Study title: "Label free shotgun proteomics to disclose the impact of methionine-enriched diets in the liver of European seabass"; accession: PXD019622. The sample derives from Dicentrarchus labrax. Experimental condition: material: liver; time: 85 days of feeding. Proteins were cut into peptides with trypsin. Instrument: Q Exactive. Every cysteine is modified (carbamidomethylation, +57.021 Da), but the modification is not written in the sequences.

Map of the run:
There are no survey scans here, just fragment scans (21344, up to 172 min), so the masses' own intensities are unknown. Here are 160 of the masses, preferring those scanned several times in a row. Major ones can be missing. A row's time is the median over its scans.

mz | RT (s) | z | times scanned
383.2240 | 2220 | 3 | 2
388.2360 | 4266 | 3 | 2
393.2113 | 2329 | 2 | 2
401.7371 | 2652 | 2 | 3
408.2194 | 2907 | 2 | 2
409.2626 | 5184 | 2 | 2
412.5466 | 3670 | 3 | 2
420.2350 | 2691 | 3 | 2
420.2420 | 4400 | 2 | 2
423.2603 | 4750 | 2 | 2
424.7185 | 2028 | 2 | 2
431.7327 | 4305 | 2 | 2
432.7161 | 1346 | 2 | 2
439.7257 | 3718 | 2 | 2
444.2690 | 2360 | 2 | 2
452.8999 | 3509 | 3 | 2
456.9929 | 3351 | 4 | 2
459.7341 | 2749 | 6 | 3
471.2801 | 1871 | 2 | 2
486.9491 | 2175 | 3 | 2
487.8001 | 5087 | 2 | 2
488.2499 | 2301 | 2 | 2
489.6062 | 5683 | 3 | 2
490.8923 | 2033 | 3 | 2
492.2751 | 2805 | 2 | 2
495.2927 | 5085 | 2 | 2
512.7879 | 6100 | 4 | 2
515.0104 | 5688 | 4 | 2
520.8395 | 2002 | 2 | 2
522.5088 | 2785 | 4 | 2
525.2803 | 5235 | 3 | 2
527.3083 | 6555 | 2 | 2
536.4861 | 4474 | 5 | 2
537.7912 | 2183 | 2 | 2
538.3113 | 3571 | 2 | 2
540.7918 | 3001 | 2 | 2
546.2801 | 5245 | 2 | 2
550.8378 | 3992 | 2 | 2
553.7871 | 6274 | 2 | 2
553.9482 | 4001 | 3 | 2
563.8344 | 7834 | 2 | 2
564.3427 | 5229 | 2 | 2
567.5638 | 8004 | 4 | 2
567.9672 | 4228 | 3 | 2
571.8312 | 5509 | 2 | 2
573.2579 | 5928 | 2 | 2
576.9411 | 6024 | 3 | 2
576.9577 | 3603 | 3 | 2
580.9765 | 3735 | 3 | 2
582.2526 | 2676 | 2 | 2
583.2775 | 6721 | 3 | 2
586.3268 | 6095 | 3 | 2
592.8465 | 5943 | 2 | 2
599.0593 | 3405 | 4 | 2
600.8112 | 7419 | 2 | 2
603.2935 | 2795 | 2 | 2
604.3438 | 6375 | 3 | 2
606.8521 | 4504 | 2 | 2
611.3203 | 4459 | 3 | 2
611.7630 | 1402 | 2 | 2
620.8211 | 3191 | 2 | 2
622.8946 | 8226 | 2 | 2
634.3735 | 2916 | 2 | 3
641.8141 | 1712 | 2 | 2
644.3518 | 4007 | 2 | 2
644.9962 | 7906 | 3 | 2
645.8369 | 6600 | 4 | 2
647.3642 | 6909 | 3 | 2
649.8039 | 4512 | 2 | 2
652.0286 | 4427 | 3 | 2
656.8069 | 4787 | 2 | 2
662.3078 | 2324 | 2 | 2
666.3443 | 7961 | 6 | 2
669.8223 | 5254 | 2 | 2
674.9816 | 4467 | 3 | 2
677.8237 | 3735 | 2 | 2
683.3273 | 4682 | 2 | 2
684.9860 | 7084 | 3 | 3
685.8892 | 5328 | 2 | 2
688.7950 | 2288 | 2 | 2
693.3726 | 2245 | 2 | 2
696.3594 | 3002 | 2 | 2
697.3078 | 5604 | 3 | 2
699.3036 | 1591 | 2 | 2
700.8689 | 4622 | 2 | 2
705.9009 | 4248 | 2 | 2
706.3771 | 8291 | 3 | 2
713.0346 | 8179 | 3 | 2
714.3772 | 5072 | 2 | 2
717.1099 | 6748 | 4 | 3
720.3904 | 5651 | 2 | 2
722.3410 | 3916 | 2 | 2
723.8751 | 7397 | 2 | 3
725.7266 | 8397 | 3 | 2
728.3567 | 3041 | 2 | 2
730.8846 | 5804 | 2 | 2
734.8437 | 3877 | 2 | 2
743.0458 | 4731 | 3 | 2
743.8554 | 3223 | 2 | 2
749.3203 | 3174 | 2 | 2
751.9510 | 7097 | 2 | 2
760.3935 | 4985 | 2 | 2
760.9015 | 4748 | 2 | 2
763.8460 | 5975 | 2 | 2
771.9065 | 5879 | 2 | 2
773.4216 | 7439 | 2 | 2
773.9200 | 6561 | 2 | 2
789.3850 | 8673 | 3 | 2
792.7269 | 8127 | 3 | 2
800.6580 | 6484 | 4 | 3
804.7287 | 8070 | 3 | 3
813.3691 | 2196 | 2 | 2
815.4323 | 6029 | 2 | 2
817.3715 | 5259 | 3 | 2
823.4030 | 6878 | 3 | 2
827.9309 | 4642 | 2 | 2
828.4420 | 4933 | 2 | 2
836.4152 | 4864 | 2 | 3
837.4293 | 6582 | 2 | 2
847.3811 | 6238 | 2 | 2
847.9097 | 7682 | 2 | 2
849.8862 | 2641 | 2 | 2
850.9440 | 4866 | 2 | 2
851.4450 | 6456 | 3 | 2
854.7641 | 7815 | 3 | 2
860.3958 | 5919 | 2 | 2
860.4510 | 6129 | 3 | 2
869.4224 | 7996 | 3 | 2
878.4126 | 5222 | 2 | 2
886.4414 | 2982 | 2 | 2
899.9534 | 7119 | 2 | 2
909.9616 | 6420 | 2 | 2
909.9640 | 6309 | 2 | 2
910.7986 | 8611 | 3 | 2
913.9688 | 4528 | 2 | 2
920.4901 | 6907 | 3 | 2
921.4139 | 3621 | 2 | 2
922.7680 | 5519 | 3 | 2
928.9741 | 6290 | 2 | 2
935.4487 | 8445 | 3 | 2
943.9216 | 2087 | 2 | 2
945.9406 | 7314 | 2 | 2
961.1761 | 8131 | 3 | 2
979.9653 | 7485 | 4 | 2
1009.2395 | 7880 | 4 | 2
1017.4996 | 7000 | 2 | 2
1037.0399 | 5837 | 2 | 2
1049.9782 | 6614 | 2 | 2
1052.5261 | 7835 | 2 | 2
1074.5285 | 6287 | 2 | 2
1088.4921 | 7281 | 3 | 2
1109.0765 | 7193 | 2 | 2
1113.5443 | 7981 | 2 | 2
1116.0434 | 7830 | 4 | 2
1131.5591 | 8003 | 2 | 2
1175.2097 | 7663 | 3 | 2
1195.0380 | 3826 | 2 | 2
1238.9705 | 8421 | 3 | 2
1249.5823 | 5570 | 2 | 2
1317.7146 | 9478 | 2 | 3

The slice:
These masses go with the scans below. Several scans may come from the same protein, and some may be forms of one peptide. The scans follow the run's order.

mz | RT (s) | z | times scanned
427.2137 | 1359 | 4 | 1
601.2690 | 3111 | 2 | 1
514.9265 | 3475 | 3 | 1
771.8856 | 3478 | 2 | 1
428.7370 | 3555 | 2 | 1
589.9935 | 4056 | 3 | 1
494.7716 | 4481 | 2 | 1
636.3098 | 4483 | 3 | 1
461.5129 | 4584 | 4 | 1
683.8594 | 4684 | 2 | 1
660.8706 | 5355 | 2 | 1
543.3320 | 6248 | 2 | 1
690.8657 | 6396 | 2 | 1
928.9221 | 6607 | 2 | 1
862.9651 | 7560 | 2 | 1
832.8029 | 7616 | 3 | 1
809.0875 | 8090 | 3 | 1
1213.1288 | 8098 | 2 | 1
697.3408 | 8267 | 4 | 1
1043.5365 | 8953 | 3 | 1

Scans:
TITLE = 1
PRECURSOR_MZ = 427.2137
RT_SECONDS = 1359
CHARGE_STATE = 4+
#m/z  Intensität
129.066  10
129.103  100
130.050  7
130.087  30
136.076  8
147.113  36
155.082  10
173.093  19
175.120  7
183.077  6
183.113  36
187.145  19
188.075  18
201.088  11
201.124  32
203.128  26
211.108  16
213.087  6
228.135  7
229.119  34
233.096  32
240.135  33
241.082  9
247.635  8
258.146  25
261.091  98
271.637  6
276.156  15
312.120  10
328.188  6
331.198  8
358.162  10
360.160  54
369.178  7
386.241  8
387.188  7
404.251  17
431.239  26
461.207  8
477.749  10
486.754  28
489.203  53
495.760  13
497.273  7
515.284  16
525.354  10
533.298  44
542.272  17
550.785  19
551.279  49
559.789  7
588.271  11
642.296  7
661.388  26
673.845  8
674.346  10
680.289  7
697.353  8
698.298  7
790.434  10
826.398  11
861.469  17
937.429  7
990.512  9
Putative peptide: MEVEVQEAEKEKEK (confidence 99%)
Protein: 26S proteasome non-ATPase regulatory subunit 1 (psmd1, A0A8P4KFW8)
Peak annotations:
* 129.103 = y1-H2O
* 130.087 = y1-NH3
* 147.113 = y1
* 173.093 = internal EA-CO
* 183.077 = internal EA-H2O
* 201.088 = internal EA
* 201.124 = internal EV-CO
* 211.108 = internal EV-H2O
* 228.135 = internal VQ
* 229.119 = internal EV
* 233.096 = a2
* 258.146 = y2-H2O
* 261.091 = b2
* 276.156 = y2
* 328.188 = internal VEV
* 331.198 = y5++
* 358.162 = internal EVE
* 360.160 = b3
* 369.178 = internal EKE-H2O
* 386.241 = y3-H2O
* 387.188 = internal EKE
* 404.251 = y3
* 431.239 = y7++
* 461.207 = a4
* 486.754 = y8-H2O++
* 489.203 = b4
* 495.760 = y8++
* 515.284 = y4-H2O
* 533.298 = y4
* 550.785 = y9-H2O++
* 551.279 = y9-NH3++
* 559.789 = y9++
* 588.271 = b5
* 661.388 = y5
* 673.845 = y11++
* 674.346 = y11++ isotope
* 790.434 = y6
* 861.469 = y7
* 990.512 = y8

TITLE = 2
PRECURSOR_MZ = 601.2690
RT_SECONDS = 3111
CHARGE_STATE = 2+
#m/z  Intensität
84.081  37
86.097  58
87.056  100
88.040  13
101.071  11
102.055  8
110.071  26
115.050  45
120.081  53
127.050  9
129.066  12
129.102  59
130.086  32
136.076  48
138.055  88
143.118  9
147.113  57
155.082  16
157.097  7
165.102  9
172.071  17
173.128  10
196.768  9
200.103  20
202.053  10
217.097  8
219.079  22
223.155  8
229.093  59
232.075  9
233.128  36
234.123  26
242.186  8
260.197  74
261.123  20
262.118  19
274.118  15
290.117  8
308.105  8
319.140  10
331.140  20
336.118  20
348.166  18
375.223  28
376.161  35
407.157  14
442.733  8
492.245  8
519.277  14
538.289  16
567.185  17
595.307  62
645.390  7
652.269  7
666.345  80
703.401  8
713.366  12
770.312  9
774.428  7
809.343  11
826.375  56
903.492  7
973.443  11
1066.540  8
Putative peptide: GGNFCAGYDLK (confidence 99%)
Protein: Zgc:101569 (A0A8C4GJX7)
Peak annotations:
* 84.081 = imm. K-NH3
* 86.097 = imm. L/I
* 87.056 = a2
* 88.040 = imm. D
* 101.071 = internal AG-CO
* 115.050 = b2
* 120.081 = imm. F
* 129.066 = internal AG
* 129.102 = y1-H2O
* 130.086 = y1-NH3
* 136.076 = imm. Y
* 147.113 = y1
* 172.071 = internal GN
* 229.093 = b3
* 232.075 = internal CA
* 234.123 = internal NF-CO
* 242.186 = y2-H2O
* 260.197 = y2
* 262.118 = internal NF
* 308.105 = internal FC
* 319.140 = internal GNF
* 336.118 = internal GYD
* 348.166 = a4
* 375.223 = y3
* 376.161 = b4
* 407.157 = internal AGYD
* 538.289 = y4
* 595.307 = y5
* 666.345 = y6
* 809.343 = y7-NH3
* 826.375 = y7
* 973.443 = y8

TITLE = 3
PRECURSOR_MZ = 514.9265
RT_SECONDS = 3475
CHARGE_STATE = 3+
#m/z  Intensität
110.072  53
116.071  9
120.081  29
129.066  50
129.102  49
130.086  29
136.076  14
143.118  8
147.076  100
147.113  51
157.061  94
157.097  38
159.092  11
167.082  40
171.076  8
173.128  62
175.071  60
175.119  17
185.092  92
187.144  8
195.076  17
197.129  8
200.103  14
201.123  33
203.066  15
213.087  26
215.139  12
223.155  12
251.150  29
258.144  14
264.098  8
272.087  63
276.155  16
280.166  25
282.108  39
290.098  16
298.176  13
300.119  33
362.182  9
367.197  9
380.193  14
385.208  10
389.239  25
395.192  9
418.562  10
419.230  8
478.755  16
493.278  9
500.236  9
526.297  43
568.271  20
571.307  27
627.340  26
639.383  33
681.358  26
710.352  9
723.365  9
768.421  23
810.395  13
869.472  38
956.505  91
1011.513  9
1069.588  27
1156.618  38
Putative peptide: SSDPSLSTELHLEK (confidence 99%)
Protein: Basigin (A0A8C4FE14)
Peak annotations:
* 110.072 = imm. H
* 129.102 = y1-H2O
* 130.086 = y1-NH3
* 147.076 = a2
* 147.113 = y1
* 157.061 = b2-H2O
* 157.097 = internal PS-CO
* 167.082 = internal PS-H2O
* 173.128 = internal SL-CO
* 175.071 = b2
* 185.092 = internal PS
* 201.123 = internal SL
* 203.066 = internal SD
* 213.087 = internal DP
* 223.155 = internal LH-CO
* 251.150 = internal LH
* 258.144 = y2-H2O
* 272.087 = b3-H2O
* 276.155 = y2
* 280.166 = internal PSL-H2O
* 282.108 = internal SDP-H2O
* 290.098 = b3
* 298.176 = internal PSL
* 300.119 = internal SDP
* 362.182 = internal ELH-H2O
* 380.193 = internal ELH
* 385.208 = internal PSLS
* 389.239 = y3
* 418.562 = y11+++
* 478.755 = y8++
* 493.278 = internal ELHL
* 526.297 = y4
* 627.340 = y11++
* 639.383 = y5
* 768.421 = y6
* 869.472 = y7
* 956.505 = y8
* 1069.588 = y9
* 1156.618 = y10

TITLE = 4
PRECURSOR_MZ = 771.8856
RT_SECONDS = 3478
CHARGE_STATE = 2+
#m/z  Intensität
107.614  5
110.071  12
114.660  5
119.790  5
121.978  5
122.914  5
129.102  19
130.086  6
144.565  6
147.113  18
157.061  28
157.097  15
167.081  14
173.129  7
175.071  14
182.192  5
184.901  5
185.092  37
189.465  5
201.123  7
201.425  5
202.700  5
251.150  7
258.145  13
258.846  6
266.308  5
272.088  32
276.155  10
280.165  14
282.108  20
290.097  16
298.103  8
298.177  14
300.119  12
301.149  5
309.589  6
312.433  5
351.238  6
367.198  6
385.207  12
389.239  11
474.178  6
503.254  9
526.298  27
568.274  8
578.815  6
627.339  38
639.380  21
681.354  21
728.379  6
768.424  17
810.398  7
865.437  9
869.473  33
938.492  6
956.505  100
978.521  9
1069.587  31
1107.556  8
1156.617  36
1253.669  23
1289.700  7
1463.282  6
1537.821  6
Same neutral mass as scan 3, in a different charge state and at about the same time. Recurring here: that scan's y4, y5, y6, y7, y8, y9, y10 and y11++.
Putative peptide: SSDPSLSTELHLEK (confidence 99%)
Protein: Basigin (A0A8C4FE14)
Peak annotations:
* 110.071 = imm. H
* 129.102 = y1-H2O
* 130.086 = y1-NH3
* 147.113 = y1
* 157.061 = b2-H2O
* 157.097 = internal PS-CO
* 167.081 = internal PS-H2O
* 173.129 = internal SL-CO
* 175.071 = b2
* 185.092 = internal PS
* 201.123 = internal SL
* 251.150 = internal LH
* 258.145 = y2-H2O
* 272.088 = b3-H2O
* 276.155 = y2
* 280.165 = internal PSL-H2O
* 282.108 = internal SDP-H2O
* 290.097 = b3
* 298.177 = internal PSL
* 300.119 = internal SDP
* 385.207 = internal PSLS
* 389.239 = y3
* 474.178 = b5
* 526.298 = y4
* 578.815 = y10++
* 627.339 = y11++
* 639.380 = y5
* 768.424 = y6
* 869.473 = y7
* 938.492 = y8-H2O
* 956.505 = y8
* 1069.587 = y9
* 1156.617 = y10
* 1253.669 = y11

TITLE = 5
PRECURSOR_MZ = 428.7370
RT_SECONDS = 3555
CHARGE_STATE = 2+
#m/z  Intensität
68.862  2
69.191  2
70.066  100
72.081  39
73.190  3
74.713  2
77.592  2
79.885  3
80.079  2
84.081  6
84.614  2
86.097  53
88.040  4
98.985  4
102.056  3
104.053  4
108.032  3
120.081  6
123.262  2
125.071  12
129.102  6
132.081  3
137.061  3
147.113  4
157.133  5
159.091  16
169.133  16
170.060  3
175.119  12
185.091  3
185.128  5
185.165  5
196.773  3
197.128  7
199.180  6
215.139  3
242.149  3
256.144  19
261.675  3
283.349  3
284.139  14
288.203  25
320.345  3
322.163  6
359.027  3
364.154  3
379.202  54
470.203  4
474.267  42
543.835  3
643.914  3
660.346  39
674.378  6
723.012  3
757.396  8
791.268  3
Putative peptide: VPWGEIR (confidence 98%)
Protein: Serine hydrolase like (A0A8C4GNX5)
Peak annotations:
* 70.066 = imm. P
* 72.081 = imm. V
* 86.097 = imm. L/I
* 102.056 = imm. E
* 159.091 = imm. W
* 169.133 = a2
* 175.119 = y1
* 197.128 = b2
* 256.144 = internal PW-CO
* 284.139 = internal PW
* 288.203 = y2
* 322.163 = y5-NH3++
* 379.202 = y6++
* 470.203 = internal PWGE
* 474.267 = y4
* 660.346 = y5
* 757.396 = y6

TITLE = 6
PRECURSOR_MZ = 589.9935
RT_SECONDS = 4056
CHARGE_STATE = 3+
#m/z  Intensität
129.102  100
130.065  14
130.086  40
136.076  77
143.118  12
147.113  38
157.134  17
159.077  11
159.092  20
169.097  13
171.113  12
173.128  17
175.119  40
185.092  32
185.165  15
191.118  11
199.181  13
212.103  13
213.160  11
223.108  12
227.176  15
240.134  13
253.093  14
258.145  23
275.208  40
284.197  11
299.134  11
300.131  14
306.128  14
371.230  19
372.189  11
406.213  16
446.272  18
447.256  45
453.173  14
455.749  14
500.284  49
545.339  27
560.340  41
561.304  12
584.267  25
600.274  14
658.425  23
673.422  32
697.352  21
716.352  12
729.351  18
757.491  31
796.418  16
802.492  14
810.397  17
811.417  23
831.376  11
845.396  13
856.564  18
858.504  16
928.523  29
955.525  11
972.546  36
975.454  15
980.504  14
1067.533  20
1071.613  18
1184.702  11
Putative peptide: DPNSGILVNGQIIGDKK (confidence 99%)
Protein: Inter-alpha-trypsin inhibitor heavy chain H3 (ITIH3, E6ZFW4)
Peak annotations:
* 129.102 = y1-H2O
* 130.086 = y1-NH3
* 147.113 = y1
* 185.092 = a2
* 240.134 = internal SGI-H2O
* 258.145 = internal SGI
* 275.208 = y2
* 284.197 = internal GIL
* 299.134 = a3
* 300.131 = internal NGQ
* 371.230 = internal SGIL
* 372.189 = internal NSGI
* 447.256 = y4
* 453.173 = b5-H2O
* 560.340 = y5
* 584.267 = b6
* 673.422 = y6
* 697.352 = b7
* 796.418 = b8
* 858.504 = y8
* 955.525 = y9-NH3
* 972.546 = y9
* 1071.613 = y10
* 1184.702 = y11
Likely co-fragmented peptide: YSGLRPHVVVLVATVR, charge 3, m/z 589.35; its peaks: y1 175.119, y4 446.272, y5 545.339, y6 658.425, y7 757.491, b7 811.417, y8 856.564

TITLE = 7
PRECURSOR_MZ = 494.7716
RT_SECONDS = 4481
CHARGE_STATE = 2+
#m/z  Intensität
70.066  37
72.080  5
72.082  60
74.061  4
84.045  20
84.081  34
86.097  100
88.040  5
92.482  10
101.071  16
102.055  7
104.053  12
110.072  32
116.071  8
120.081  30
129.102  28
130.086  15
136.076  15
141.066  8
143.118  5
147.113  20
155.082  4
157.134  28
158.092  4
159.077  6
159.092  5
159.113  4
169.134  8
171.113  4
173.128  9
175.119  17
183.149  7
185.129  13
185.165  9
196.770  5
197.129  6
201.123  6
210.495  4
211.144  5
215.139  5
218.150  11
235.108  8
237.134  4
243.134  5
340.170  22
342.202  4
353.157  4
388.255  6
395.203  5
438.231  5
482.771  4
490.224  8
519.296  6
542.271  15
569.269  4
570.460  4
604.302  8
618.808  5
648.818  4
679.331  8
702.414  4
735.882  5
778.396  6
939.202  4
Putative peptide: unassigned

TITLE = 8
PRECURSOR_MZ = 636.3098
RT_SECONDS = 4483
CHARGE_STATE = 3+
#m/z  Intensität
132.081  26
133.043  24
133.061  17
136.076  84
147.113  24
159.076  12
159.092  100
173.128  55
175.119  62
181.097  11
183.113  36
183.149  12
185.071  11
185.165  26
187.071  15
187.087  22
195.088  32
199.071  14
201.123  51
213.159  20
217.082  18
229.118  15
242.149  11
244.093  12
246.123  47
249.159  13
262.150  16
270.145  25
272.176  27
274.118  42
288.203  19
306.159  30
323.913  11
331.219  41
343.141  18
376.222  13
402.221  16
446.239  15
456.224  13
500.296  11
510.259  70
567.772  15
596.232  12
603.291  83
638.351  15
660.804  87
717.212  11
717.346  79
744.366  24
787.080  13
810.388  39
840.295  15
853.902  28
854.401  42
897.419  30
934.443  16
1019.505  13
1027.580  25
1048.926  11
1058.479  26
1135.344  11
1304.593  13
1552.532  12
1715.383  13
Putative peptide: LSSWIDADSEIETERR (confidence 99%)
Protein: Protein arginine N-methyltransferase 5 (prmt5, A0A8P4FVG2)
Peak annotations:
* 159.076 = internal DA-CO
* 159.092 = imm. W
* 173.128 = a2
* 175.119 = y1
* 183.113 = b2-H2O
* 187.071 = internal DA
* 199.071 = internal SE-H2O
* 201.123 = b2
* 217.082 = internal SE
* 229.118 = internal ID
* 246.123 = internal SW-CO
* 270.145 = b3-H2O
* 274.118 = internal SW
* 331.219 = y2
* 402.221 = y6++
* 456.224 = b4-H2O
* 510.259 = y8++
* 567.772 = y9++
* 603.291 = y10++
* 660.804 = y11++
* 717.346 = y12++
* 810.388 = y13++
* 853.902 = y14++
* 854.401 = y14++ isotope
* 897.419 = y15++
* 1019.505 = y8

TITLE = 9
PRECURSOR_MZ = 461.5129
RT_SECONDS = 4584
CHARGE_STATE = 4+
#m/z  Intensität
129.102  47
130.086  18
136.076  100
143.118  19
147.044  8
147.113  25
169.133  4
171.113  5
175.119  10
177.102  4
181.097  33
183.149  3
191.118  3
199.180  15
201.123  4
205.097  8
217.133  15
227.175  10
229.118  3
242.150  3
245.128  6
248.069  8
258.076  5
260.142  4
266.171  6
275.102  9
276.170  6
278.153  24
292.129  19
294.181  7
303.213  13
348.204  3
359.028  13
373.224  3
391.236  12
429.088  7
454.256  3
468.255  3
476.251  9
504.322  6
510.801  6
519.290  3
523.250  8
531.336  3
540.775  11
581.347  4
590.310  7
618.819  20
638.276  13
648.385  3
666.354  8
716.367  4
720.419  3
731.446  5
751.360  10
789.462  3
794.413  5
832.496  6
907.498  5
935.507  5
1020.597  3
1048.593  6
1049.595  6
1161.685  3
Putative peptide: YQPFKPLHTGGIIIMK (confidence 90%)
Protein: 26S proteasome non-ATPase regulatory subunit 1 (psmd1, A0A8P4KFW8)
Peak annotations:
* 129.102 = y1-H2O
* 130.086 = y1-NH3
* 136.076 = imm. Y
* 147.113 = y1
* 260.142 = y2-H2O
* 275.102 = b2-NH3
* 278.153 = y2
* 292.129 = b2
* 348.204 = internal PLH
* 373.224 = y3-H2O
* 391.236 = y3
* 504.322 = y4
* 581.347 = y11-H2O++
* 720.419 = internal PFKPLH
* 731.446 = y7
* 832.496 = y8
* 1161.685 = y11-H2O

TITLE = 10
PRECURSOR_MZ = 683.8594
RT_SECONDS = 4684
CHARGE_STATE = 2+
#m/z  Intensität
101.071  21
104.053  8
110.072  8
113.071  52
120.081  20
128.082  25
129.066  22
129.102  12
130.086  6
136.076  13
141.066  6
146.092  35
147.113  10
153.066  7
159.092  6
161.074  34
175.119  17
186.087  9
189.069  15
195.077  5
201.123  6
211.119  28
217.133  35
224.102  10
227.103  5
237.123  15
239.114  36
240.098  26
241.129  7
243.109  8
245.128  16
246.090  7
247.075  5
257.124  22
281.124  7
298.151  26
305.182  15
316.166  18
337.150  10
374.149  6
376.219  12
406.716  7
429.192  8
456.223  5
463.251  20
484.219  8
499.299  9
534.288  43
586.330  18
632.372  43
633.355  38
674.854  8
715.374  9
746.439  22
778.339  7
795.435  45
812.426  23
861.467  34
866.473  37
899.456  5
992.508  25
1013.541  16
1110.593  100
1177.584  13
Putative peptide: QQPFAYGSLTVR (confidence 99%)
Protein: 4'-phosphopantetheine phosphatase (pank4, A0A8C4IEZ1)
Peak annotations:
* 101.071 = a1
* 120.081 = imm. F
* 136.076 = imm. Y
* 175.119 = y1
* 239.114 = b2-H2O
* 240.098 = b2-NH3
* 257.124 = b2
* 316.166 = internal PFA
* 337.150 = b3-NH3
* 484.219 = b4-NH3
* 632.372 = y6
* 674.854 = precursor-H2O++
* 795.435 = y7
* 866.473 = y8
* 1013.541 = y9
* 1110.593 = y10
Likely co-fragmented peptide: GMGGAMDLVASAGTK, charge 2, m/z 683.33; its peaks: y1 147.113, b2 189.069, b3 246.090, y3 305.182, b5 374.149, y4 376.219, y5 463.251, y6 534.288, y7 633.355, y8 746.439, y9 861.467, y10 992.508, y13 1177.584

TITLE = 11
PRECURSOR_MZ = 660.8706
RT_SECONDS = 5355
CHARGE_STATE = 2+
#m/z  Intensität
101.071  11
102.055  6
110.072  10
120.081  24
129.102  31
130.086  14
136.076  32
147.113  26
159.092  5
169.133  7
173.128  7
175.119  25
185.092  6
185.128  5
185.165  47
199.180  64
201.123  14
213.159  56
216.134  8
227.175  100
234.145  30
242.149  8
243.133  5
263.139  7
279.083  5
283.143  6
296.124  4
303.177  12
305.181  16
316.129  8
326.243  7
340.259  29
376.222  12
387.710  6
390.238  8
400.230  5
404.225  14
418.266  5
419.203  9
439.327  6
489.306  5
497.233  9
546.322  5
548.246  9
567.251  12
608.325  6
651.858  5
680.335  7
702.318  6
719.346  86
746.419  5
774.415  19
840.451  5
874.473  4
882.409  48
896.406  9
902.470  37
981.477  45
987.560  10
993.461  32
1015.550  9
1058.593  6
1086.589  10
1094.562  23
Putative peptide: RFDELLQLASK picked at isotope +1 (confidence 99%)
Protein: 4'-phosphopantetheine phosphatase (pank4, A0A8C4IEZ1)
Peak annotations:
* 101.071 = imm. Q
* 102.055 = imm. E
* 120.081 = imm. F
* 129.102 = y1-H2O
* 130.086 = y1-NH3
* 147.113 = y1
* 216.134 = y2-H2O
* 234.145 = y2
* 305.181 = y3
* 387.710 = b6++
* 418.266 = y4
* 419.203 = b3
* 546.322 = y5
* 548.246 = b4
* 651.858 = precursor-NH3++
* 746.419 = a6
* 774.415 = b6
* 874.473 = a7
* 902.470 = b7
* 987.560 = a8
* 1015.550 = b8
* 1058.593 = a9
* 1086.589 = b9

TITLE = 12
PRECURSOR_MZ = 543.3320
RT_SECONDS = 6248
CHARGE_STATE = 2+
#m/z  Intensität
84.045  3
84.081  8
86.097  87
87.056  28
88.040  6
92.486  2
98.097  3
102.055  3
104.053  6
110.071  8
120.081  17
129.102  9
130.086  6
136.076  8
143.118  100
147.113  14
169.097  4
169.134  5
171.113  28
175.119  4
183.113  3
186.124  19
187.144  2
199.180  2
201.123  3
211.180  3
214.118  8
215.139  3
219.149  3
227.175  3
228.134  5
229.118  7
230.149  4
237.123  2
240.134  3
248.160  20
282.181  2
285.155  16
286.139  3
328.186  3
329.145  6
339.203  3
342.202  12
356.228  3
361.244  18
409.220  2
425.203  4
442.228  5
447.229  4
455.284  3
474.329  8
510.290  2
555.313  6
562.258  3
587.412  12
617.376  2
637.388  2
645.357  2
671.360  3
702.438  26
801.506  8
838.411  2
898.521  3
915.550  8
Putative peptide: GLNVDLLLTK (confidence 99%)
Protein: Inter-alpha-trypsin inhibitor heavy chain H3 (ITIH3, E6ZFW4)
Peak annotations:
* 84.081 = imm. K-NH3
* 86.097 = imm. L/I
* 87.056 = imm. N
* 88.040 = imm. D
* 129.102 = y1-H2O
* 130.086 = y1-NH3
* 143.118 = a2
* 147.113 = y1
* 171.113 = b2
* 186.124 = internal NV-CO
* 187.144 = internal LT-CO
* 199.180 = internal LL-CO
* 201.123 = internal DL-CO
* 214.118 = internal NV
* 215.139 = internal LT
* 227.175 = internal LL
* 228.134 = internal LN
* 229.118 = internal DL
* 230.149 = y2-H2O
* 248.160 = y2
* 285.155 = b3
* 328.186 = internal VDL
* 329.145 = internal NVD
* 342.202 = internal DLL
* 361.244 = y3
* 442.228 = internal LNVD
* 455.284 = internal DLLL
* 474.329 = y4
* 587.412 = y5
* 702.438 = y6
* 801.506 = y7
* 898.521 = y8-NH3
* 915.550 = y8

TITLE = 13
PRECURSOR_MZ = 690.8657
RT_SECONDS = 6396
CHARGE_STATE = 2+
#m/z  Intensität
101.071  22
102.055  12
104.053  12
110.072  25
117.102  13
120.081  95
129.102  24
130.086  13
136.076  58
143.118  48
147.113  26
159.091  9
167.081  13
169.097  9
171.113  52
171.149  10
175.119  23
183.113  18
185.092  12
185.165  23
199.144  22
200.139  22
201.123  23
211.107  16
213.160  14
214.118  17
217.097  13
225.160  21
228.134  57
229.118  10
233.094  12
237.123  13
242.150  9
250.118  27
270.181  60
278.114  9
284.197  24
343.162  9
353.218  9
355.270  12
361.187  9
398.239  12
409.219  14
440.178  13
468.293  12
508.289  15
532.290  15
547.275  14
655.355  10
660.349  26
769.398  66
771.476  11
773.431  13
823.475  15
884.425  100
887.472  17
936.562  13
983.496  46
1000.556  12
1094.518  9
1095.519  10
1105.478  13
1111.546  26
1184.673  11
Putative peptide: GLVQVDGGFVFSR (confidence 99%)
Protein: a variant or close relative of Serine hydrolase like (A0A8C4GNX5)
Peak annotations:
* 101.071 = imm. Q
* 120.081 = imm. F
* 143.118 = a2
* 171.113 = b2
* 175.119 = y1
* 185.165 = internal LV-CO
* 200.139 = internal VQ-CO
* 213.160 = internal LV
* 228.134 = internal VQ
* 270.181 = b3
* 343.162 = internal QVD
* 361.187 = internal GGFV
* 398.239 = b4
* 409.219 = y3
* 508.289 = y4
* 547.275 = y10-H2O++
* 655.355 = y5
* 769.398 = y7
* 884.425 = y8
* 983.496 = y9
* 1094.518 = y10-NH3
* 1095.519 = y10-NH3 isotope
* 1111.546 = y10

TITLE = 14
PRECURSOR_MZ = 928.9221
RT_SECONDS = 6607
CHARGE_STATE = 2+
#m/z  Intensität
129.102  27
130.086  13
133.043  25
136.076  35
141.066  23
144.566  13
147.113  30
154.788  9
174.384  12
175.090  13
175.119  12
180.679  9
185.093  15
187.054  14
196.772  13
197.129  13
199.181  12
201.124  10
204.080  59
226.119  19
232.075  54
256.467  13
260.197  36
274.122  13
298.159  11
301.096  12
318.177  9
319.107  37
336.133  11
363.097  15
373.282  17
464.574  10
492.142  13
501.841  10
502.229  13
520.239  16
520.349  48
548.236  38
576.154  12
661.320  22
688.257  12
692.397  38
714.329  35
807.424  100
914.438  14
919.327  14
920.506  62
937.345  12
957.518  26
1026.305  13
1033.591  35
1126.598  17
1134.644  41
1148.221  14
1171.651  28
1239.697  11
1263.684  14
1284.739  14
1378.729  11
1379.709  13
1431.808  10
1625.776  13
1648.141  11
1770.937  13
Putative peptide: CASCDETLIDGDFIIK (confidence 99%)
Protein: Inter-alpha-trypsin inhibitor heavy chain H3 (ITIH3, E6ZFW4)
Peak annotations:
* 129.102 = y1-H2O
* 130.086 = y1-NH3
* 133.043 = a1
* 147.113 = y1
* 204.080 = a2
* 232.075 = b2
* 260.197 = y2
* 301.096 = b3-H2O
* 319.107 = b3
* 363.097 = internal SCD
* 373.282 = y3
* 492.142 = internal SCDE
* 520.349 = y4
* 576.154 = b5-H2O
* 692.397 = y6
* 807.424 = y7
* 919.327 = b8-H2O
* 920.506 = y8
* 937.345 = b8
* 1033.591 = y9
* 1134.644 = y10
* 1263.684 = y11
* 1378.729 = y12
* 1625.776 = y14

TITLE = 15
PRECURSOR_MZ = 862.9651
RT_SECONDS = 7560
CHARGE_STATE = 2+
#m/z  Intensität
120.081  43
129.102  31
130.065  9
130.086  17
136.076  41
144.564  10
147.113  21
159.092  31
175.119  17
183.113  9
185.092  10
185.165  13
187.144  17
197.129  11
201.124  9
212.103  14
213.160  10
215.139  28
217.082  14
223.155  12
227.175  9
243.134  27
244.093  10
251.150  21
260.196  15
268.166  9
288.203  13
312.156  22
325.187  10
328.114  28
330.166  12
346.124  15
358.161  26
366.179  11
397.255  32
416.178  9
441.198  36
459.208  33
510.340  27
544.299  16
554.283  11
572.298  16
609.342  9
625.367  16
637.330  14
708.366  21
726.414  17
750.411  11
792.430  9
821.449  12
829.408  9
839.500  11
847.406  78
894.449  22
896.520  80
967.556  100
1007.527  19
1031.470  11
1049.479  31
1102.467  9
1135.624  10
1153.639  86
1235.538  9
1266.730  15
Putative peptide: LEDTLWAGLTDLHIK (confidence 99%)
Protein: Acetyl-CoA acyltransferase 2 (acaa2, A0A8C4E4R1)
Peak annotations:
* 129.102 = y1-H2O
* 130.086 = y1-NH3
* 147.113 = y1
* 159.092 = imm. W
* 215.139 = a2
* 217.082 = internal DT
* 223.155 = internal LH-CO
* 243.134 = b2
* 251.150 = internal LH
* 260.196 = y2
* 328.114 = internal EDT-H2O
* 330.166 = a3
* 346.124 = internal EDT
* 358.161 = b3
* 366.179 = internal DLH
* 397.255 = y3
* 441.198 = b4-H2O
* 459.208 = b4
* 510.340 = y4
* 544.299 = a5
* 554.283 = b5-H2O
* 572.298 = b5
* 625.367 = y5
* 726.414 = y6
* 829.408 = b7
* 839.500 = y7
* 896.520 = y8
* 967.556 = y9
* 1135.624 = y10-H2O
* 1153.639 = y10
* 1266.730 = y11

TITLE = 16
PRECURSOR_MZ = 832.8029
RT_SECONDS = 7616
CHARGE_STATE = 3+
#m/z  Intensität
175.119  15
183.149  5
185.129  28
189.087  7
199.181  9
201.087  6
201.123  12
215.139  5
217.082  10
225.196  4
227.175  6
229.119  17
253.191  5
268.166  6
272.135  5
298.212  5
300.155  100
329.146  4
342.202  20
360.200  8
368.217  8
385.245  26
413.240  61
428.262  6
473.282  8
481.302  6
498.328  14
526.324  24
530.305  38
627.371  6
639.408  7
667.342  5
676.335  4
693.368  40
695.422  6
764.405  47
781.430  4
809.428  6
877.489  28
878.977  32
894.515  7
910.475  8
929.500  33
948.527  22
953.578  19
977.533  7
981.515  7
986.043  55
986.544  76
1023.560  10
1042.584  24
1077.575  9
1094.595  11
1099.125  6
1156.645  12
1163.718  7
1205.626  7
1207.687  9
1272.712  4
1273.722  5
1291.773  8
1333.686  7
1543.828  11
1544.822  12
Putative peptide: ALDLILTGRPIGAQEALAYGLANR (confidence 99%)
Protein: Zgc:101569 (A0A8C4GJX7)
Peak annotations:
* 175.119 = y1
* 185.129 = b2
* 199.181 = internal LI-CO
* 201.087 = internal EA
* 201.123 = internal LD-CO
* 215.139 = internal LT
* 227.175 = internal LI
* 229.119 = internal LD
* 268.166 = internal PIG
* 272.135 = y2-NH3
* 300.155 = b3
* 329.146 = internal AQE
* 342.202 = internal LDL
* 360.200 = y3
* 385.245 = a4
* 413.240 = b4
* 428.262 = internal LTGR
* 473.282 = y4
* 498.328 = a5
* 526.324 = b5
* 530.305 = y5
* 639.408 = b6
* 667.342 = y13++
* 676.335 = y6-NH3
* 693.368 = y6
* 764.405 = y7
* 877.489 = y8
* 878.977 = y17++
* 929.500 = y18++
* 948.527 = y9
* 953.578 = b9
* 977.533 = y19-NH3++
* 986.043 = y19++
* 986.544 = y19++ isotope
* 1042.584 = y20++
* 1077.575 = y10
* 1099.125 = y21++
* 1156.645 = y22++
* 1163.718 = b11
* 1205.626 = y11
* 1291.773 = b13
* 1333.686 = y13
* 1543.828 = y15
* 1544.822 = y15 isotope

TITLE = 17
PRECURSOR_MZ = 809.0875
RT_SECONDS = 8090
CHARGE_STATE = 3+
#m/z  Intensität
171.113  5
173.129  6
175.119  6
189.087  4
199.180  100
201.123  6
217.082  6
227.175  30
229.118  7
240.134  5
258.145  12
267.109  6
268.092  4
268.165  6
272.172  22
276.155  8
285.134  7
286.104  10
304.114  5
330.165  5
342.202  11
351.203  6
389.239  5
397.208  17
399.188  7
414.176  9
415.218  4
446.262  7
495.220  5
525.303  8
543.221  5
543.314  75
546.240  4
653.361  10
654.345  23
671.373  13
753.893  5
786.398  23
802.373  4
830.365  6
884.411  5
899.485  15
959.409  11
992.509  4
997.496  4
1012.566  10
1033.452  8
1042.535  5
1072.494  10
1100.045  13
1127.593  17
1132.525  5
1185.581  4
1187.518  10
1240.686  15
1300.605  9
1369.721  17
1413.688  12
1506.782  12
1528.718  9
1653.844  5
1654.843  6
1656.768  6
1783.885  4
Putative peptide: LLDTSIEFHELDLLDQPGLEK (confidence 99%)
Protein: UDP-glucose 4-epimerase (zbtb8a, A0A8C4DCH4)
Peak annotations:
* 171.113 = internal GL
* 173.129 = internal SI-CO
* 189.087 = internal TS
* 199.180 = a2
* 201.123 = internal SI
* 217.082 = internal DT
* 227.175 = b2
* 229.118 = internal LD
* 258.145 = y2-H2O
* 267.109 = internal HE
* 268.165 = internal PGL
* 276.155 = y2
* 285.134 = internal FH
* 286.104 = internal DTS-H2O
* 304.114 = internal DTS
* 330.165 = internal LDT
* 342.202 = b3
* 389.239 = y3
* 397.208 = internal PGLE
* 414.176 = internal EFH
* 446.262 = y4
* 495.220 = internal HELD
* 525.303 = y5-H2O
* 543.221 = internal EFHE
* 543.314 = y5
* 653.361 = y6-H2O
* 654.345 = y6-NH3
* 671.373 = y6
* 753.893 = y13++
* 786.398 = y7
* 899.485 = y8
* 1012.566 = y9
* 1042.535 = y18++
* 1100.045 = y19++
* 1127.593 = y10
* 1185.581 = b10
* 1240.686 = y11
* 1369.721 = y12
* 1413.688 = b12
* 1506.782 = y13
* 1653.844 = y14
* 1654.843 = y14 isotope

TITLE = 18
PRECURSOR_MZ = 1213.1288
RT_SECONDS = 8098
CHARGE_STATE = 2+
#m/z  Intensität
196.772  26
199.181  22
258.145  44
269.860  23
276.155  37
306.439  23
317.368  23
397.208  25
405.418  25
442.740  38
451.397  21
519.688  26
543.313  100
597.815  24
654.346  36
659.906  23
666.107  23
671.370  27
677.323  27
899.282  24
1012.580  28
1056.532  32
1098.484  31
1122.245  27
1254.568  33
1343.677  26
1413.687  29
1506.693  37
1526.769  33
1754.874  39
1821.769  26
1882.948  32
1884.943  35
The same neutral mass as scan 17, at another charge and at about the same time. Shared peaks include that scan's b12, y2, y5 and y6.
Putative peptide: LLDTSIEFHELDLLDQPGLEK (confidence 90%)
Protein: UDP-glucose 4-epimerase (zbtb8a, A0A8C4DCH4)
Peak annotations:
* 199.181 = a2
* 258.145 = y2-H2O
* 276.155 = y2
* 397.208 = internal PGLE
* 543.313 = y5
* 654.346 = y6-NH3
* 671.370 = y6
* 1056.532 = b9
* 1413.687 = b12
* 1526.769 = b13
* 1754.874 = b15
* 1882.948 = b16

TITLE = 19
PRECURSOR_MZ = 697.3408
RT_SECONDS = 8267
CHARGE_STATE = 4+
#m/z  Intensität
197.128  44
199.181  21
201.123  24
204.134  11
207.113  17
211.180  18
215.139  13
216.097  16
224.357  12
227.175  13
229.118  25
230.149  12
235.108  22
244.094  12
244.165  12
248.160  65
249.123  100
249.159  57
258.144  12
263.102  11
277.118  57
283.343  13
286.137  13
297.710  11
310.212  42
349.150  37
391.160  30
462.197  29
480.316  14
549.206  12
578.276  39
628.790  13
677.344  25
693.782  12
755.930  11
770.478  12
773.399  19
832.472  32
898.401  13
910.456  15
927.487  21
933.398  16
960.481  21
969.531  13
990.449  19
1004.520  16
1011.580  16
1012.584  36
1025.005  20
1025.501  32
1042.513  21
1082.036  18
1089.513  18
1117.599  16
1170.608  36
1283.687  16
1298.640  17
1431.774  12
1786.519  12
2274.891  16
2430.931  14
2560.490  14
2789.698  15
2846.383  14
Putative peptide: FENAYIETCLDFIKDHLVNTDTK (confidence 99%)
Protein: 4'-phosphopantetheine phosphatase (pank4, A0A8C4IEZ1)
Peak annotations:
* 201.123 = internal LD-CO
* 207.113 = internal AY-CO
* 216.097 = internal NT
* 229.118 = internal LD
* 230.149 = y2-H2O
* 235.108 = internal AY
* 244.094 = internal EN
* 248.160 = y2
* 249.123 = a2
* 263.102 = internal DF
* 277.118 = b2
* 349.150 = internal NAY
* 391.160 = b3
* 462.197 = b4
* 578.276 = y5
* 677.344 = y6
* 773.399 = y13++
* 910.456 = y8-NH3
* 927.487 = y8
* 960.481 = y16++
* 990.449 = b16-NH3++
* 1025.005 = y17++
* 1025.501 = y17++ isotope
* 1042.513 = y9
* 1170.608 = y10
* 1283.687 = y11

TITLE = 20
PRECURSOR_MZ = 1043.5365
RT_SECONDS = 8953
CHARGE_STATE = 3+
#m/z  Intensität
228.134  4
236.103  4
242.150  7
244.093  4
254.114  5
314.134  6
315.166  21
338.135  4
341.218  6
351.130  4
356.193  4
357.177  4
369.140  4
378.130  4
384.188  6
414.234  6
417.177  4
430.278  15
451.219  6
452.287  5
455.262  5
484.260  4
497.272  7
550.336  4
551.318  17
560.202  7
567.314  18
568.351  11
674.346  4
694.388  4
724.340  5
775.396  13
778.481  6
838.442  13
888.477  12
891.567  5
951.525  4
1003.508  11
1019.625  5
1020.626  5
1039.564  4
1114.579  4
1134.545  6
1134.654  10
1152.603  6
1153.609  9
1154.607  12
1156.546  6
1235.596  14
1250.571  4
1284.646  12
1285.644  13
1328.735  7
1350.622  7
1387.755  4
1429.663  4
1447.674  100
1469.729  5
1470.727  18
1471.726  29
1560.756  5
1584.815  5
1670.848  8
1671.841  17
Putative peptide: QLVNLPLLQDPSSYIPDTMDLTEDALAR (confidence 95%)
Protein: 4'-phosphopantetheine phosphatase (pank4, A0A8C4IEZ1)
Peak annotations:
* 228.134 = internal NL
* 242.150 = b2
* 244.093 = internal QD
* 314.134 = internal PDT
* 338.135 = internal SSY
* 341.218 = b3
* 357.177 = internal LQD
* 430.278 = y4
* 451.219 = internal SSYI
* 452.287 = internal PLLQ
* 455.262 = b4
* 550.336 = b5-H2O
* 551.318 = b5-NH3
* 560.202 = internal PDTMD
* 567.314 = internal PLLQD
* 568.351 = b5
* 674.346 = y6
* 724.340 = y13++
* 775.396 = y7
* 778.481 = b7
* 888.477 = y8
* 891.567 = b8
* 1003.508 = y9
* 1019.625 = b9
* 1020.626 = b9 isotope
* 1134.545 = y10
* 1134.654 = b10
* 1235.596 = y11
* 1350.622 = y12
* 1387.755 = b13-H2O
* 1429.663 = y13-H2O
* 1447.674 = y13
* 1560.756 = y14

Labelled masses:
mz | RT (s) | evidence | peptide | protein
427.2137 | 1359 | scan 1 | MEVEVQEAEKEKEK | psmd1
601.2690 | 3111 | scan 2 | GGNFCAGYDLK | Zgc:101569 (A0A8C4GJX7)
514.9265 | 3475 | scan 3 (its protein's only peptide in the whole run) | SSDPSLSTELHLEK | Basigin (A0A8C4FE14) (rests on one peptide)
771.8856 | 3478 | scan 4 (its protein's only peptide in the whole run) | SSDPSLSTELHLEK | Basigin (A0A8C4FE14) (rests on one peptide)
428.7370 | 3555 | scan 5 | VPWGEIR | Serine hydrolase like (A0A8C4GNX5)
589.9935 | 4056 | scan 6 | DPNSGILVNGQIIGDKK | ITIH3
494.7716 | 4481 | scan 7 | not assigned | -
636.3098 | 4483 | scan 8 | LSSWIDADSEIETERR | prmt5
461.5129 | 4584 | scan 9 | YQPFKPLHTGGIIIMK | psmd1
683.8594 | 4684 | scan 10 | QQPFAYGSLTVR | pank4
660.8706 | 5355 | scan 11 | RFDELLQLASK picked at isotope +1 | pank4
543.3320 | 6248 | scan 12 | GLNVDLLLTK | ITIH3
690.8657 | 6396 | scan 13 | GLVQVDGGFVFSR | a variant or close relative of Serine hydrolase like (A0A8C4GNX5)
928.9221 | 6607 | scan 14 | CASCDETLIDGDFIIK | ITIH3
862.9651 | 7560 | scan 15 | LEDTLWAGLTDLHIK | acaa2
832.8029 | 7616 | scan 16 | ALDLILTGRPIGAQEALAYGLANR | Zgc:101569 (A0A8C4GJX7)
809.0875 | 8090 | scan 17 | LLDTSIEFHELDLLDQPGLEK | zbtb8a
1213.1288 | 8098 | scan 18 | LLDTSIEFHELDLLDQPGLEK | zbtb8a
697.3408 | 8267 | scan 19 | FENAYIETCLDFIKDHLVNTDTK | pank4
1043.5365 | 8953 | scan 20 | QLVNLPLLQDPSSYIPDTMDLTEDALAR | pank4

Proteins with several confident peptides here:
- Scans 1 and 9: 2 peptides of 26S proteasome non-ATPase regulatory subunit 1 (psmd1, A0A8P4KFW8). These scans cover residues 855-868 and 924-939 of its 977 residues.
- Scans 2 and 16: 2 peptides of Zgc:101569 (A0A8C4GJX7). These scans cover residues 105-115 and 206-229 of its 309 residues.
- Scans 5 and 13: 2 peptides of Serine hydrolase like (A0A8C4GNX5) or of its close relatives.
- Scans 6, 12 and 14: 3 peptides of Inter-alpha-trypsin inhibitor heavy chain H3 (ITIH3, E6ZFW4). These scans cover residues 173-188, 625-641 and 694-703 of its 836 residues.
- Scans 10, 11, 19 and 20: 4 peptides of 4'-phosphopantetheine phosphatase (pank4, A0A8C4IEZ1). These scans cover residues 94-116, 232-242, 416-443 and 491-502 of its 783 residues.